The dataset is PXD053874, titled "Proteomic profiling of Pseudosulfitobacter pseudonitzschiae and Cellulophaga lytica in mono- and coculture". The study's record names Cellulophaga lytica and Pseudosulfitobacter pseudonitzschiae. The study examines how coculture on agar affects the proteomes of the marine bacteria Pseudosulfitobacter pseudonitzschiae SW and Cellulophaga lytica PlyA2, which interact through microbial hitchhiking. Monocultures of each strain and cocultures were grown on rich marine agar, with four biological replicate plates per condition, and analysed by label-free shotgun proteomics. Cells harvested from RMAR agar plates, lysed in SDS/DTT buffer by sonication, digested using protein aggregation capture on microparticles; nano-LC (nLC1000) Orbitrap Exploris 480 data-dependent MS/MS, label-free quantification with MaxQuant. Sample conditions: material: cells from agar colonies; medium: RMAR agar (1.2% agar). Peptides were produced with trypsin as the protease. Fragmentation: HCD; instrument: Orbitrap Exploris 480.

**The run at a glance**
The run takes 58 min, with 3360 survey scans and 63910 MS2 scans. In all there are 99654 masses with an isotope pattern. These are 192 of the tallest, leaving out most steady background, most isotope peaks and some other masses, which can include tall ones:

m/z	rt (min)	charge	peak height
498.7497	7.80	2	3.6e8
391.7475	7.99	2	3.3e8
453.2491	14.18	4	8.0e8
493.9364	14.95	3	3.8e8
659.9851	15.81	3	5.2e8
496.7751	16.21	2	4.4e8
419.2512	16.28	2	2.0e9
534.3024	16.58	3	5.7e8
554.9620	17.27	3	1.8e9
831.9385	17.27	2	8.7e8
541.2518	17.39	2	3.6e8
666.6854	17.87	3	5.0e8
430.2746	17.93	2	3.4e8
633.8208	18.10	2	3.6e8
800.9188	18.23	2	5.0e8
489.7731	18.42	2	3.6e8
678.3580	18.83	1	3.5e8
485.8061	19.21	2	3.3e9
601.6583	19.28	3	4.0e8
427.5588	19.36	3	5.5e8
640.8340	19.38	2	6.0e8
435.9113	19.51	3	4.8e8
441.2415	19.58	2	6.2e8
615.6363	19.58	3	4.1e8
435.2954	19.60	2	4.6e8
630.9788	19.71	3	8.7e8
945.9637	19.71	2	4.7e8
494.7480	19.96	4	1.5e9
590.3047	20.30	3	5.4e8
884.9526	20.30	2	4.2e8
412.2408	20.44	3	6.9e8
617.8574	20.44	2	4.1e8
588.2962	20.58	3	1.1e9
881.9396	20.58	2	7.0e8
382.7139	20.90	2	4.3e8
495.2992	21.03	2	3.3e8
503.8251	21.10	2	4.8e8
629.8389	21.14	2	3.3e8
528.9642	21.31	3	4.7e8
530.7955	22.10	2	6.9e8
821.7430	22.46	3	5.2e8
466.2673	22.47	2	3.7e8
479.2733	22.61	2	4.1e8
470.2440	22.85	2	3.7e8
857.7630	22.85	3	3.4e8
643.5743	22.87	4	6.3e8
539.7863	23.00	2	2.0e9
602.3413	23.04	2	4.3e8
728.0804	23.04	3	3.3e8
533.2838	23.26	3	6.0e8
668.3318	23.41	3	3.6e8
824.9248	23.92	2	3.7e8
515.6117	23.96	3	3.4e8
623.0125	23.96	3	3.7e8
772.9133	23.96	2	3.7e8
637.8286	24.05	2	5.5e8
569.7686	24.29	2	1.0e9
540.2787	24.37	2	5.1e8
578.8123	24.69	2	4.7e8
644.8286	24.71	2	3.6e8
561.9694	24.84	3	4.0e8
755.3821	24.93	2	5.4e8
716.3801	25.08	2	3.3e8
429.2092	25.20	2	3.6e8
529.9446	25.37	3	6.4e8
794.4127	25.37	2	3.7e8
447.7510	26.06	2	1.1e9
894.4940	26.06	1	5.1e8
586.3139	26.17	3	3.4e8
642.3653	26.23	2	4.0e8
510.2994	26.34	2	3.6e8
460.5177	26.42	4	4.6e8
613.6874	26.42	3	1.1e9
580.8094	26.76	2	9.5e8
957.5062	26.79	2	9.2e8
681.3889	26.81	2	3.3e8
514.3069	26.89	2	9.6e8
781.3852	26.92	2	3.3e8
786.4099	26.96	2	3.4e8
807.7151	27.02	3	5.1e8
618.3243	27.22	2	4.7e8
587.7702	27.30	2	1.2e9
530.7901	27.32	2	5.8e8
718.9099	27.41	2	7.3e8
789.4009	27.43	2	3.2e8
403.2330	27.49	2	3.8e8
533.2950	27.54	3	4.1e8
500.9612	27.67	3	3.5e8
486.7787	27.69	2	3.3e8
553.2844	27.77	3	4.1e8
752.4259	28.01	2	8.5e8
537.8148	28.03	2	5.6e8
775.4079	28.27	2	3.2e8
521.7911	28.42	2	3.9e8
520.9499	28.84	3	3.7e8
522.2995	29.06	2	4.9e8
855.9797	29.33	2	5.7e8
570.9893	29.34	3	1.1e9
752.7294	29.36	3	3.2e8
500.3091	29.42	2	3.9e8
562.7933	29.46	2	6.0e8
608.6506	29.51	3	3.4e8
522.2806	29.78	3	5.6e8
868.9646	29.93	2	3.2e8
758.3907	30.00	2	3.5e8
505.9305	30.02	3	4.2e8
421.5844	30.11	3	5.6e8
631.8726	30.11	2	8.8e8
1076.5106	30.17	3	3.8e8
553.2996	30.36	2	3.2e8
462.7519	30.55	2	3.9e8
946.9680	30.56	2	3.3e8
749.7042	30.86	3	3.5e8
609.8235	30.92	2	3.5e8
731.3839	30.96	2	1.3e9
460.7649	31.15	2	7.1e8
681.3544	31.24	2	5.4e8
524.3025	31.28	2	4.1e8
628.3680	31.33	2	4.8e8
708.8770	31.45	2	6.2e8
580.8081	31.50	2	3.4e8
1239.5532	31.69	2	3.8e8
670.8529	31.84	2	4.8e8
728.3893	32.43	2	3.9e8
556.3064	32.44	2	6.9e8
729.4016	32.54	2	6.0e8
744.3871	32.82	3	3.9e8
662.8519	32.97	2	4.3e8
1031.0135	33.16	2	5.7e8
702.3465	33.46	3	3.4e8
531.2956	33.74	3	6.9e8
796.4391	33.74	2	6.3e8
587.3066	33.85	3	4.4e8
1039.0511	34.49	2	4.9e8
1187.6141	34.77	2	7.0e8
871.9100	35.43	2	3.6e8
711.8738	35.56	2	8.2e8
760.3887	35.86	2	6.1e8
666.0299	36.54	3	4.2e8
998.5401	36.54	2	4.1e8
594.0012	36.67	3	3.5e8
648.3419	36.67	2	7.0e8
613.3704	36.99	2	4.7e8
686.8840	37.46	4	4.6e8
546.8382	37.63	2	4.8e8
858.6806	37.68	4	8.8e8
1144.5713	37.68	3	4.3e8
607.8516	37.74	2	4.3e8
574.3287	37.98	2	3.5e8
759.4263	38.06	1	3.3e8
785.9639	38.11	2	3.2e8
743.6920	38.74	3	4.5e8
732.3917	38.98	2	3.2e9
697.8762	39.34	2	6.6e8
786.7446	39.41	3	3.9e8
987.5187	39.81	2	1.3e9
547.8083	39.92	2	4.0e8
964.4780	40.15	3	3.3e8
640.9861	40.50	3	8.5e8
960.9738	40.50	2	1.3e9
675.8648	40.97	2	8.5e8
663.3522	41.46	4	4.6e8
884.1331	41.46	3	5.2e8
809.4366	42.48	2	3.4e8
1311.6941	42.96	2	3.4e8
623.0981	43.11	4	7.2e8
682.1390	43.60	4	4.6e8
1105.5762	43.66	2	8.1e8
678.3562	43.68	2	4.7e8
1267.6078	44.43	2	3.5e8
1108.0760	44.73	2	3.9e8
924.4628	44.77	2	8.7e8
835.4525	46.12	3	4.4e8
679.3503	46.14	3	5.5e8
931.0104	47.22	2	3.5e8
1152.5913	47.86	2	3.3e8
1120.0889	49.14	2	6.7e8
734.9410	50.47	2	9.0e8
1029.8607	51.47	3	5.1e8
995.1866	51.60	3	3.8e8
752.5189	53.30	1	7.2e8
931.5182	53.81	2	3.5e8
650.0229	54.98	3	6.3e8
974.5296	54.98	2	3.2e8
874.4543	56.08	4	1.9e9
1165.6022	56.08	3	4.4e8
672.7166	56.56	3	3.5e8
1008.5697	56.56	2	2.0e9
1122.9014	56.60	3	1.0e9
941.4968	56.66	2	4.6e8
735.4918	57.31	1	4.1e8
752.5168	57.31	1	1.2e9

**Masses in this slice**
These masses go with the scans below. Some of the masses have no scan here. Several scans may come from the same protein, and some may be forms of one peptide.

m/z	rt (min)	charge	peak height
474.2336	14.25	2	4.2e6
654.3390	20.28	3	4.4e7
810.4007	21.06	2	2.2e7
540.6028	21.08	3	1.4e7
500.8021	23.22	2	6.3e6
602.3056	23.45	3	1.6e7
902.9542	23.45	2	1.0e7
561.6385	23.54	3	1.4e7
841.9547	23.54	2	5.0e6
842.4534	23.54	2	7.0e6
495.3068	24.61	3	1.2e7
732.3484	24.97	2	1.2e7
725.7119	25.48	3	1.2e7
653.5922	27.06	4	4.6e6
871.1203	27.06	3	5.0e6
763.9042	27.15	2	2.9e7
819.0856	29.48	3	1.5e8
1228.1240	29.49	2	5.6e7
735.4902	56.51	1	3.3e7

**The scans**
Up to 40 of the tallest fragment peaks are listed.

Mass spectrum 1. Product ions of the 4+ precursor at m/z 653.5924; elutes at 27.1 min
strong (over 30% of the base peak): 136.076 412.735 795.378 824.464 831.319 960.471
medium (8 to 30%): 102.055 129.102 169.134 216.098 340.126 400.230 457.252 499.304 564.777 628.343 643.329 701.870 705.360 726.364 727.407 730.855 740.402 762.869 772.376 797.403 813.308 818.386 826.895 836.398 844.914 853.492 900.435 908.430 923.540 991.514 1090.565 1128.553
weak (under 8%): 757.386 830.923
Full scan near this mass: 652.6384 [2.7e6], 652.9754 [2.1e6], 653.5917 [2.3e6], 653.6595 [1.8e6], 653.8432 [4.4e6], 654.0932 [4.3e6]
Labelled peaks: 102.06 = imm(E), 400.23 = y_3+, 412.74 = y_7++, 457.25 = b_5+, 499.30 = y_4+, 628.34 = y_5+, 643.33 = b_6+, 727.41 = y_6+, 730.86 = b_13++, 772.38 = b_7+, 795.38 = b_14++, 824.46 = y_7+, 836.40 = b_15-NH3++, 844.91 = b_15++, 900.44 = b_8+, 923.54 = y_8+
Proposed peptide: RSAAAWEQGKFNNEVVPVEVPQR
Certainty: very high

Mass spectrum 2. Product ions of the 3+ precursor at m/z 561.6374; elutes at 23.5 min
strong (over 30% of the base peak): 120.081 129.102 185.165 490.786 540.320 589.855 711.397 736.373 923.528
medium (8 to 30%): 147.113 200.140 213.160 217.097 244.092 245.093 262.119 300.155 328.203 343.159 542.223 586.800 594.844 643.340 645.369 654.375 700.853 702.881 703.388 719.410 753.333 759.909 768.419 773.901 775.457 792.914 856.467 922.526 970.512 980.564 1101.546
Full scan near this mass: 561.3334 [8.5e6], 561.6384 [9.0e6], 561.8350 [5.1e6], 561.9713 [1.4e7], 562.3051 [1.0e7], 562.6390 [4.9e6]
Labelled peaks: 120.08 = imm(F), 244.09 = int NE, 245.09 = b_2-NH3+, 262.12 = b_2+, 328.20 = y_5++, 343.16 = int NEV, 490.79 = y_8++, 540.32 = y_9++, 589.86 = y_10++, 645.37 = y_11-H2O++, 654.38 = y_11++, 702.88 = y_12-NH3++, 703.39 = y_12-NH3++ M+1, 711.40 = y_12++, 759.91 = y_13-NH3++, 768.42 = y_13++, 980.56 = y_8+
Proposed peptide: FNNEVVPVEVPQRR
Certainty: very high

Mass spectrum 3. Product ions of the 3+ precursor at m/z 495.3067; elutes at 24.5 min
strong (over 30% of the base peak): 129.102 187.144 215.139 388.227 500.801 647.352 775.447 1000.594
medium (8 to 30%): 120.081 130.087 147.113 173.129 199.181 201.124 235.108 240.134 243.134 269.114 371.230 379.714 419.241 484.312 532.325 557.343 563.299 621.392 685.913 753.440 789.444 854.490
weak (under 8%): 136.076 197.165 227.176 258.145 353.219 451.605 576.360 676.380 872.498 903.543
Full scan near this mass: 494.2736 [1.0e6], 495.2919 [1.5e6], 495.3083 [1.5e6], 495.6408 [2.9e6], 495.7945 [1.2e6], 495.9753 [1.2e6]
Labelled peaks: 120.08 = imm(F), 129.10 = y_1-H2O+, 130.09 = y_1-NH3+, 147.11 = y_1+, 215.14 = a_2+, 240.13 = int EK-H2O, 243.13 = b_2+, 258.15 = int EK, 353.22 = b_3-H2O+, 371.23 = b_3+, 484.31 = b_4+, 500.80 = y_9++, 557.34 = y_10++, 621.39 = y_11++, 685.91 = y_12++, 903.54 = y_8+, 1000.59 = y_9+
Proposed peptide: LEKIPALRPAFTK
Certainty: very high
Looks chimeric with: TIKDIFPR, 2+, precursor 495.29. Ions: 419.24 = y_3+, 532.33 = y_4+, 647.35 = y_5+, 775.45 = y_6+

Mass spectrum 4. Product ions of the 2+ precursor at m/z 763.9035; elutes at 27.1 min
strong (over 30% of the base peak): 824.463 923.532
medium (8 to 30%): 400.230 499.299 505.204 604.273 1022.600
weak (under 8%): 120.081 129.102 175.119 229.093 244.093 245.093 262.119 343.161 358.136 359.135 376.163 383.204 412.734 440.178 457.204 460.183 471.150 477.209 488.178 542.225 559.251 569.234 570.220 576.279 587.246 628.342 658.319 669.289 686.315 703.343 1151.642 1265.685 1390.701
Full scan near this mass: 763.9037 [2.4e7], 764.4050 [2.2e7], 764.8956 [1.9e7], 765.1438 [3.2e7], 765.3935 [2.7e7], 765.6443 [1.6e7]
Against scan 2, the neutral mass is about 156.10 Da lighter. Recurring here: scan 2's b_2+. Shifted by that mass, divided by the ion's charge: that scan's y_8+ to 824.46 (y_7+ here), y_8++ to 412.73 (y_7++ here).
Labelled peaks: 120.08 = imm(F), 175.12 = y_1+, 229.09 = int NN, 244.09 = int NE, 245.09 = b_2-NH3+, 262.12 = b_2+, 343.16 = int NEV, 358.14 = int NNE, 359.14 = b_3-NH3+, 376.16 = b_3+, 383.20 = y_3-NH3+, 400.23 = y_3+, 412.73 = y_7++, 457.20 = int NNEV, 477.21 = a_4+, 488.18 = b_4-NH3+, 499.30 = y_4+, 505.20 = b_4+, 576.28 = a_5+, 587.25 = b_5-NH3+, 604.27 = b_5+, 628.34 = y_5+, 686.32 = b_6-NH3+, 703.34 = b_6+, 824.46 = y_7+, 923.53 = y_8+, 1022.60 = y_9+, 1151.64 = y_10+, 1265.69 = y_11+
Proposed peptide: FNNEVVPVEVPQR
Certainty: very high

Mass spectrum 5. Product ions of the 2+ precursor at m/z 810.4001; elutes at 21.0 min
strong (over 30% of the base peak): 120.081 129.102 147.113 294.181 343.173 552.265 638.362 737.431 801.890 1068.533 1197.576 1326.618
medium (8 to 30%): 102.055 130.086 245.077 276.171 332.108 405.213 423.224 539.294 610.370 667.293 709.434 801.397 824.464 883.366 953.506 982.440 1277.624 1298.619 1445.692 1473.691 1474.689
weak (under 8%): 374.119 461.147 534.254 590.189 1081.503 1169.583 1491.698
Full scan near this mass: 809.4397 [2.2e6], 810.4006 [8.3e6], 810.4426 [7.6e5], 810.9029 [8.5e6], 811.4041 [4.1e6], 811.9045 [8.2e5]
Labelled peaks: 102.06 = imm(E), 120.08 = imm(F), 129.10 = y_1-H2O+, 130.09 = y_1-NH3+, 147.11 = y_1+, 245.08 = int ED, 276.17 = y_2-H2O+, 294.18 = y_2+, 332.11 = int SED, 343.17 = b_3+, 374.12 = int EDE, 405.21 = y_3-H2O+, 423.22 = y_3+, 534.25 = y_4-H2O+, 539.29 = b_5+, 552.27 = y_4+, 610.37 = a_6+, 638.36 = b_6+, 667.29 = y_5+, 709.43 = a_7+, 737.43 = b_7+, 801.40 = precursor-H2O++, 801.89 = precursor-NH3++, 824.46 = b_8+, 883.37 = y_7+, 953.51 = b_9+, 982.44 = y_8+, 1068.53 = b_10+, 1081.50 = y_9+, 1169.58 = a_11+, 1197.58 = b_11+, 1277.62 = y_11+, 1298.62 = a_12+, 1326.62 = b_12+, 1445.69 = y_13-H2O+, 1473.69 = b_13+, 1474.69 = b_13+ M+1
Proposed peptide: RGEPVVVSEDEEFK
Certainty: very high

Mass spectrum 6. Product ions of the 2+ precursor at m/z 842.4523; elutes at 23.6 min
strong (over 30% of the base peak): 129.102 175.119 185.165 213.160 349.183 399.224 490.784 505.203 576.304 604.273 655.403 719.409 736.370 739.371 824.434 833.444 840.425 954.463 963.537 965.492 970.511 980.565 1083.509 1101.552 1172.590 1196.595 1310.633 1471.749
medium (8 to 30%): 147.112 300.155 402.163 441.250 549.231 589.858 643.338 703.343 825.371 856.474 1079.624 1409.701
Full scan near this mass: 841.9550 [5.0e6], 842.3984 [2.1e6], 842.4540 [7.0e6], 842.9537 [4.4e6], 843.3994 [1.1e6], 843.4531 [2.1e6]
Labelled peaks: 175.12 = y_1+, 490.78 = y_8++, 505.20 = b_4+, 589.86 = y_10++, 604.27 = b_5+, 655.40 = y_5+, 703.34 = b_6+, 833.44 = precursor-NH3++, 963.54 = y_8-NH3+, 980.57 = y_8+, 1079.62 = y_9+
Proposed peptide: FNNEVVPVEVPQRR as its M+1 isotope
Certainty: moderate

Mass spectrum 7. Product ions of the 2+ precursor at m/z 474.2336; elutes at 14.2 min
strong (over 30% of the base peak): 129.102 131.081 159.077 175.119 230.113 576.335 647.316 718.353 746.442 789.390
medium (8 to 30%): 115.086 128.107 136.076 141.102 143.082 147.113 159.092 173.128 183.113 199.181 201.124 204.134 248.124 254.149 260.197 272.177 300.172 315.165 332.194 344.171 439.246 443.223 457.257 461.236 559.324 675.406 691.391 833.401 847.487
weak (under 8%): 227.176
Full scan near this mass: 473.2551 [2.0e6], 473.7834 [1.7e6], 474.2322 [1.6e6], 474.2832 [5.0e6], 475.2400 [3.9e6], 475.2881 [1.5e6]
Labelled peaks: 115.09 = int AA-CO, 129.10 = y_1-H2O+, 131.08 = a_2+, 143.08 = int AA, 147.11 = y_1+, 159.08 = b_2+, 159.09 = imm(W), 204.13 = y_2+, 230.11 = b_3+, 315.17 = y_3-NH3+, 332.19 = y_3+, 443.22 = y_4-H2O+, 461.24 = y_4+, 647.32 = y_5+, 718.35 = y_6+, 789.39 = y_7+
Proposed peptide: SAAAWEQGK
Certainty: very high
Looks chimeric with: VTAVGTGLTK, 2+, precursor 473.78. Ions: 201.12 = b_2+, 576.34 = y_6+, 675.41 = y_7+, 746.44 = y_8+, 847.49 = y_9+

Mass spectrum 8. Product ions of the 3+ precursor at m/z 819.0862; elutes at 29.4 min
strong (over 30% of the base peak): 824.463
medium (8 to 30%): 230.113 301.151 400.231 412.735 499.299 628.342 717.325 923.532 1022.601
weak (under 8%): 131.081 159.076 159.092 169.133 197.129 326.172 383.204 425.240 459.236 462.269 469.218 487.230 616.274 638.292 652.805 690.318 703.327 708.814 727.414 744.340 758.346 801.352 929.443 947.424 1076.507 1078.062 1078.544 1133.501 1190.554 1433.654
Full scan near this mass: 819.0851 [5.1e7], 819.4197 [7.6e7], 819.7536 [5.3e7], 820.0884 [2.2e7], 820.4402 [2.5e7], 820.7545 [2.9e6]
Relative to scan 1, this peptide measures about 156.10 Da lighter. Recurring here: scan 1's y_3+, y_4+, y_5+, y_6+, y_7+, y_7++ and y_8+. Shifted by that mass, divided by the ion's charge: scan 1's b_5+ to 301.15 (b_4+ here), b_6+ to 487.23 (b_5+ here), b_7+ to 616.27 (b_6+ here), b_13++ to 652.81 (b_12++ here), b_14++ to 717.33 (b_13++ here).
Labelled peaks: 131.08 = a_2+, 159.08 = b_2+, 159.09 = imm(W), 169.13 = int VP-CO, 197.13 = int VP, 230.11 = b_3+, 301.15 = b_4+, 326.17 = int PVE, 383.20 = y_3-NH3+, 400.23 = y_3+, 412.74 = y_7++, 425.24 = int EVVP, 459.24 = a_5+, 462.27 = y_8++, 469.22 = b_5-H2O+, 487.23 = b_5+, 499.30 = y_4+, 616.27 = b_6+, 628.34 = y_5+, 652.81 = b_12++, 708.81 = b_13-NH3++, 717.33 = b_13++, 727.41 = y_6+, 758.35 = b_14-NH3++, 801.35 = b_8+, 824.46 = y_7+, 923.53 = y_8+, 929.44 = b_9+, 1022.60 = y_9+, 1076.51 = b_10+, 1190.55 = b_11+, 1433.65 = b_13+
Proposed peptide: SAAAWEQGKFNNEVVPVEVPQR
Certainty: very high

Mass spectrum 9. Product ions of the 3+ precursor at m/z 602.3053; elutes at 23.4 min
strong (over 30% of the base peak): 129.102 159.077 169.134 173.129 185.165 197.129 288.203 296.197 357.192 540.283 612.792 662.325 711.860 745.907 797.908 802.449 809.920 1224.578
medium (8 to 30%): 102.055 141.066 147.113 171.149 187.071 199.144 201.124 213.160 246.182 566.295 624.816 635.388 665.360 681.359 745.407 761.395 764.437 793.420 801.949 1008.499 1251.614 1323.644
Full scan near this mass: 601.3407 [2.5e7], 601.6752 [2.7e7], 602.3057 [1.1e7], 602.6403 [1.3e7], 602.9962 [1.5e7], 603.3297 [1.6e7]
Labelled peaks: 102.06 = imm(E), 129.10 = y_1-H2O+, 147.11 = y_1+, 159.08 = a_2+, 187.07 = b_2+, 246.18 = y_2+, 296.20 = int PVV, 540.28 = y_14+++, 612.79 = y_10++, 635.39 = y_5+, 662.33 = y_11++, 711.86 = y_12++, 761.40 = y_13++, 764.44 = y_6+, 809.92 = y_14++, 1008.50 = y_8+, 1224.58 = y_10+, 1323.64 = y_11+
Proposed peptide: GEPVVVSEDEEFKNVK
Certainty: very high

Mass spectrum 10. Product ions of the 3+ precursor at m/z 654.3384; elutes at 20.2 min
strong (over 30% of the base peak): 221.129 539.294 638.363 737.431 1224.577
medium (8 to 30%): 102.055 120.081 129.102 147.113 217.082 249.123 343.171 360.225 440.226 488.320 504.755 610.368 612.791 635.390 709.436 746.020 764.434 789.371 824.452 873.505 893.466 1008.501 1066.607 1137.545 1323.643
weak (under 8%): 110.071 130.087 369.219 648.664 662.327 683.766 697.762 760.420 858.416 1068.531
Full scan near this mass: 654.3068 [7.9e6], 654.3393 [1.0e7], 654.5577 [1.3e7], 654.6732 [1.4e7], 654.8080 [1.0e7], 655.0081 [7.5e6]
Relative to scan 9, this peptide measures about 156.10 Da heavier. Recurring here: that scan's y_1+, y_5+, y_6+, y_8+, y_10+, y_10++, y_11+ and y_11++. Moved by the same mass: scan 9's b_2+ to 343.17 (b_3+ here).
Labelled peaks: 102.06 = imm(E), 120.08 = imm(F), 129.10 = y_1-H2O+, 130.09 = y_1-NH3+, 147.11 = y_1+, 217.08 = int SE, 343.17 = b_3+, 360.23 = y_3+, 369.22 = b_7++, 440.23 = b_4+, 488.32 = y_4+, 504.76 = y_8++, 539.29 = b_5+, 610.37 = a_6+, 612.79 = y_10++, 635.39 = y_5+, 638.36 = b_6+, 648.66 = precursor-NH3+++, 662.33 = y_11++, 709.44 = a_7+, 737.43 = b_7+, 764.43 = y_6+, 858.42 = b_15++, 893.47 = y_7+, 1008.50 = y_8+, 1068.53 = b_10+, 1137.55 = y_9+, 1224.58 = y_10+, 1323.64 = y_11+
Proposed peptide: RGEPVVVSEDEEFKNVK
Certainty: very high

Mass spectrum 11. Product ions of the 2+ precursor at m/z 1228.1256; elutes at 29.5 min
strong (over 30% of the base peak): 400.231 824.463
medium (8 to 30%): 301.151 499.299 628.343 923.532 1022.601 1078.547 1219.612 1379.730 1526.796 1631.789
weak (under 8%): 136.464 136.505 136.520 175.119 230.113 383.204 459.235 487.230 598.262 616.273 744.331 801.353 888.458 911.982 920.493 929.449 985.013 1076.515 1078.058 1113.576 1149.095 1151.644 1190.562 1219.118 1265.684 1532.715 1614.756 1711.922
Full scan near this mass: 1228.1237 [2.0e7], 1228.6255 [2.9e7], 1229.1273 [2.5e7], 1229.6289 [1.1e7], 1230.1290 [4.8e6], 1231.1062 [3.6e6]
The same neutral mass as scan 8, in a different charge state and at about the same time. Recurring here: scan 8's b_10+, b_11+, y_3+, y_4+, y_5+, y_7+, y_8+ and y_9+.
Labelled peaks: 175.12 = y_1+, 230.11 = b_3+, 301.15 = b_4+, 383.20 = y_3-NH3+, 400.23 = y_3+, 459.24 = a_5+, 487.23 = b_5+, 499.30 = y_4+, 598.26 = b_6-H2O+, 616.27 = b_6+, 628.34 = y_5+, 744.33 = b_7+, 801.35 = b_8+, 824.46 = y_7+, 911.98 = y_16-NH3++, 920.49 = y_16++, 923.53 = y_8+, 929.45 = b_9+, 985.01 = y_17++, 1022.60 = y_9+, 1076.52 = b_10+, 1078.06 = y_18++, 1113.58 = y_19++, 1149.10 = y_20++, 1151.64 = y_10+, 1190.56 = b_11+, 1219.12 = precursor-H2O++, 1219.61 = precursor-NH3++, 1265.68 = y_11+, 1379.73 = y_12+, 1526.80 = y_13+, 1532.72 = b_14+, 1614.76 = b_15-NH3+, 1631.79 = b_15+, 1711.92 = y_15+
Proposed peptide: SAAAWEQGKFNNEVVPVEVPQR
Certainty: very high

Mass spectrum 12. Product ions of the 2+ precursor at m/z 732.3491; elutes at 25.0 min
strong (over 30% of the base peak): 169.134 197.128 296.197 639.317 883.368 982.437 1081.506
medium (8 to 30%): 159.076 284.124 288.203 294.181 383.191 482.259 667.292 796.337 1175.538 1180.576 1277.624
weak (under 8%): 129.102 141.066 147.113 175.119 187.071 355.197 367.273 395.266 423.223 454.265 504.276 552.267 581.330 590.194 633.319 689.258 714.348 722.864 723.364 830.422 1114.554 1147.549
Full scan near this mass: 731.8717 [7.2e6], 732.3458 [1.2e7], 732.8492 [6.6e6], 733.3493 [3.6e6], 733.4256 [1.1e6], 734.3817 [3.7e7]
Compared with scan 5, this peptide measures about 156.10 Da lighter. Recurring here: that scan's y_2+, y_3+, y_4+, y_5+, y_7+, y_8+, y_9+ and y_11+. Moved by the same mass: that scan's b_3+ to 187.07 (b_2+ here), b_5+ to 383.19 (b_4+ here), b_6+ to 482.26 (b_5+ here), b_7+ to 581.33 (b_6+ here).
Labelled peaks: 129.10 = y_1-H2O+, 147.11 = y_1+, 159.08 = a_2+, 169.13 = int PV-CO, 187.07 = b_2+, 197.13 = int PV, 284.12 = b_3+, 294.18 = y_2+, 296.20 = int PVV, 355.20 = a_4+, 383.19 = b_4+, 395.27 = int PVVV, 423.22 = y_3+, 454.27 = a_5+, 482.26 = b_5+, 552.27 = y_4+, 581.33 = b_6+, 639.32 = y_11++, 667.29 = y_5+, 796.34 = y_6+, 883.37 = y_7+, 982.44 = y_8+, 1081.51 = y_9+, 1180.58 = y_10+, 1277.62 = y_11+
Proposed peptide: GEPVVVSEDEEFK
Certainty: very high
Looks chimeric with: MSLGGLRDESEIR, 2+, precursor 731.87. Ions: 175.12 = y_1+, 288.20 = y_2+, 504.28 = y_4+, 633.32 = y_5+, 830.42 = b_8+, 1175.54 = b_11+

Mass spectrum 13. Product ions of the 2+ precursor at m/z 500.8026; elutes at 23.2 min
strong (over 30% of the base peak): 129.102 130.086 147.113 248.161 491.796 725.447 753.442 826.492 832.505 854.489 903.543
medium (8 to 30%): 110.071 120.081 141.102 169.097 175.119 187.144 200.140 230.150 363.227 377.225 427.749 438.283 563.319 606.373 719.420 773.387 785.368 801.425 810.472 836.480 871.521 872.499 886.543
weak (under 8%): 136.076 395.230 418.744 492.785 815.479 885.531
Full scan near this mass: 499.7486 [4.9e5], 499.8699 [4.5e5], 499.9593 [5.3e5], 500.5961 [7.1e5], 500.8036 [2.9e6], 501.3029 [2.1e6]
Labelled peaks: 120.08 = imm(F), 129.10 = y_1-H2O+, 130.09 = y_1-NH3+, 141.10 = a_2+, 147.11 = y_1+, 169.10 = b_2+, 230.15 = y_2-H2O+, 248.16 = y_2+, 377.23 = b_7++, 395.23 = y_3+, 418.74 = b_8-H2O++, 427.75 = b_8++, 438.28 = b_4+, 491.80 = precursor-H2O++, 563.32 = y_5+, 606.37 = b_6+, 719.42 = y_6+, 725.45 = a_7+, 753.44 = b_7+, 815.48 = y_7-NH3+, 826.49 = a_8+, 832.51 = y_7+, 836.48 = b_8-H2O+, 854.49 = b_8+, 885.53 = y_8-H2O+, 903.54 = y_8+
Proposed peptide: PALRPAFTK
Certainty: very high

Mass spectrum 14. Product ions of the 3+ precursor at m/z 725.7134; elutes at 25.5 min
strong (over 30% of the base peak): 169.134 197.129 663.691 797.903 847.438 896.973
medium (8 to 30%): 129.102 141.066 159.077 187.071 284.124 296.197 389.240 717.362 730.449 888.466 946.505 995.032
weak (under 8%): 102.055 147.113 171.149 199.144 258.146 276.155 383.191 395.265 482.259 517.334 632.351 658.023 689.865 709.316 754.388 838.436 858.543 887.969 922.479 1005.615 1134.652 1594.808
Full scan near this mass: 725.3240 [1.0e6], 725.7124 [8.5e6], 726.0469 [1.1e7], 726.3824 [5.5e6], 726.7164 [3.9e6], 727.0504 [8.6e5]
Compared with scan 9, the neutral mass is about 370.22 Da heavier. The peaks in common include scan 9's b_2+ and y_1+. Shifted by that mass, divided by the ion's charge: that scan's y_5+ to 1005.62 (y_8+ here), y_6+ to 1134.65 (y_9+ here), y_10+ to 1594.81 (y_13+ here), y_10++ to 797.90 (y_13++ here), y_11++ to 847.44 (y_14++ here).
Labelled peaks: 102.06 = imm(E), 129.10 = y_1-H2O+, 147.11 = y_1+, 159.08 = a_2+, 169.13 = int PV-CO, 171.15 = int VV-CO, 187.07 = b_2+, 197.13 = int PV, 199.14 = int VV, 258.15 = y_2-H2O+, 276.16 = y_2+, 284.12 = b_3+, 296.20 = int PVV, 383.19 = b_4+, 389.24 = y_3+, 395.27 = int PVVV, 482.26 = b_5+, 517.33 = y_4+, 632.35 = y_10++, 663.69 = y_17+++, 689.87 = y_11++, 730.45 = y_6+, 754.39 = y_12++, 797.90 = y_13++, 838.44 = y_14-H2O++, 847.44 = y_14++, 858.54 = y_7+, 887.97 = y_15-H2O++, 888.47 = y_15-NH3++, 896.97 = y_15++, 946.51 = y_16++, 995.03 = y_17++, 1005.62 = y_8+, 1134.65 = y_9+, 1594.81 = y_13+
Proposed peptide: GEPVVVSEDEEFKNVKLEK
Certainty: very high

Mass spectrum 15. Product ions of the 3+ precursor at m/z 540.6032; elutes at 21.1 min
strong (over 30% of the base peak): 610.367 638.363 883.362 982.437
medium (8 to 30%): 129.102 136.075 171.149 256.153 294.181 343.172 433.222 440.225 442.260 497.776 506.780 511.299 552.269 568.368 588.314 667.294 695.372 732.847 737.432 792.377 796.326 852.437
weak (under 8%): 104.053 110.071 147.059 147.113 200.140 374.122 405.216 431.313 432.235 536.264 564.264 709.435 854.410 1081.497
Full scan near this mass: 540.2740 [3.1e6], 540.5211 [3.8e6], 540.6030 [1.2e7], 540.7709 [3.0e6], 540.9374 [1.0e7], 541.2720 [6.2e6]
The same neutral mass as scan 5, in a different charge state and at about the same time. Recurring here: that scan's b_7+, y_1+, y_2+, y_4+, y_5+, y_7+, y_8+ and y_9+.
Labelled peaks: 129.10 = y_1-H2O+, 147.11 = y_1+, 294.18 = y_2+, 343.17 = b_3+, 374.12 = int EDE, 405.22 = y_3-H2O+, 440.23 = b_4+, 552.27 = y_4+, 610.37 = a_6+, 638.36 = b_6+, 667.29 = y_5+, 709.44 = a_7+, 737.43 = b_7+, 883.36 = y_7+, 982.44 = y_8+, 1081.50 = y_9+
Proposed peptide: RGEPVVVSEDEEFK
Certainty: very high

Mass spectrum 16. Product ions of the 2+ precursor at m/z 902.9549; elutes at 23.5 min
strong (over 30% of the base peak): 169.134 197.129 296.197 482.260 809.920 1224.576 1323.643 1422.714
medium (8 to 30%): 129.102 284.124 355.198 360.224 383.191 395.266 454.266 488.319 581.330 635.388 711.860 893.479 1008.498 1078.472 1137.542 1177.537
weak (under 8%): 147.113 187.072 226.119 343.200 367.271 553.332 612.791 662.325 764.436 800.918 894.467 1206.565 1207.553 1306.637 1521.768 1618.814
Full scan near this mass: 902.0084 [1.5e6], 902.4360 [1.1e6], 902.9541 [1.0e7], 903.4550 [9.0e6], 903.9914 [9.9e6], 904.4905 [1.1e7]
Same neutral mass as scan 9, in a different charge state and at about the same time. Recurring here: that scan's y_6+, y_8+, y_10+, y_10++, y_11+, y_11++, y_12++ and y_14++.
Labelled peaks: 129.10 = y_1-H2O+, 147.11 = y_1+, 169.13 = int PV-CO, 187.07 = b_2+, 197.13 = int PV, 284.12 = b_3+, 296.20 = int PVV, 343.20 = y_3-NH3+, 355.20 = a_4+, 360.22 = y_3+, 383.19 = b_4+, 395.27 = int PVVV, 454.27 = a_5+, 482.26 = b_5+, 488.32 = y_4+, 553.33 = a_6+, 581.33 = b_6+, 612.79 = y_10++, 635.39 = y_5+, 662.33 = y_11++, 711.86 = y_12++, 764.44 = y_6+, 800.92 = y_14-H2O++, 809.92 = y_14++, 893.48 = y_7+, 1008.50 = y_8+, 1137.54 = y_9+, 1206.57 = y_10-H2O+, 1207.55 = y_10-NH3+, 1224.58 = y_10+, 1323.64 = y_11+, 1422.71 = y_12+, 1521.77 = y_13+
Proposed peptide: GEPVVVSEDEEFKNVK
Certainty: very high

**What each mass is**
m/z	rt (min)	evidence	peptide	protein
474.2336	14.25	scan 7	SAAAWEQGK	acetyl-CoA C-acetyltransferase (F0RHG8)
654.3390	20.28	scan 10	RGEPVVVSEDEEFKNVK	acetyl-CoA C-acetyltransferase (F0RHG8)
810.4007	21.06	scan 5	RGEPVVVSEDEEFK	acetyl-CoA C-acetyltransferase (F0RHG8)
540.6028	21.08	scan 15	RGEPVVVSEDEEFK	acetyl-CoA C-acetyltransferase (F0RHG8)
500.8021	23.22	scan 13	PALRPAFTK	acetyl-CoA C-acetyltransferase (F0RHG8)
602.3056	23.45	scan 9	GEPVVVSEDEEFKNVK	acetyl-CoA C-acetyltransferase (F0RHG8)
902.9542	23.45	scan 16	GEPVVVSEDEEFKNVK	acetyl-CoA C-acetyltransferase (F0RHG8)
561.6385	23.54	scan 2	FNNEVVPVEVPQRR	acetyl-CoA C-acetyltransferase (F0RHG8)
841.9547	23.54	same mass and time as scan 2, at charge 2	FNNEVVPVEVPQRR	acetyl-CoA C-acetyltransferase (F0RHG8)
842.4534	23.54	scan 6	FNNEVVPVEVPQRR as its M+1 isotope (uncertain)	acetyl-CoA C-acetyltransferase (F0RHG8), if the peptide is right
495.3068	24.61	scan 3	LEKIPALRPAFTK	acetyl-CoA C-acetyltransferase (F0RHG8)
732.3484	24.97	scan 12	GEPVVVSEDEEFK	acetyl-CoA C-acetyltransferase (F0RHG8)
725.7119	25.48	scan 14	GEPVVVSEDEEFKNVKLEK	acetyl-CoA C-acetyltransferase (F0RHG8)
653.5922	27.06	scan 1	RSAAAWEQGKFNNEVVPVEVPQR	acetyl-CoA C-acetyltransferase (F0RHG8)
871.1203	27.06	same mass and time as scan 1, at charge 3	RSAAAWEQGKFNNEVVPVEVPQR	acetyl-CoA C-acetyltransferase (F0RHG8)
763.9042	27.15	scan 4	FNNEVVPVEVPQR	acetyl-CoA C-acetyltransferase (F0RHG8)
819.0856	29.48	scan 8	SAAAWEQGKFNNEVVPVEVPQR	acetyl-CoA C-acetyltransferase (F0RHG8)
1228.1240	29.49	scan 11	SAAAWEQGKFNNEVVPVEVPQR	acetyl-CoA C-acetyltransferase (F0RHG8)
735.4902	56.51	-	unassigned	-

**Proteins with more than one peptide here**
- Scans 1, 2, 3, 4, 5, 7, 8, 9, 10, 11, 12, 13, 14, 15 and 16: 12 peptides of acetyl-CoA C-acetyltransferase (Celly_2417, F0RHG8). These scans cover residues 184-236 of its 391 residues. Scan 6 may belong here too.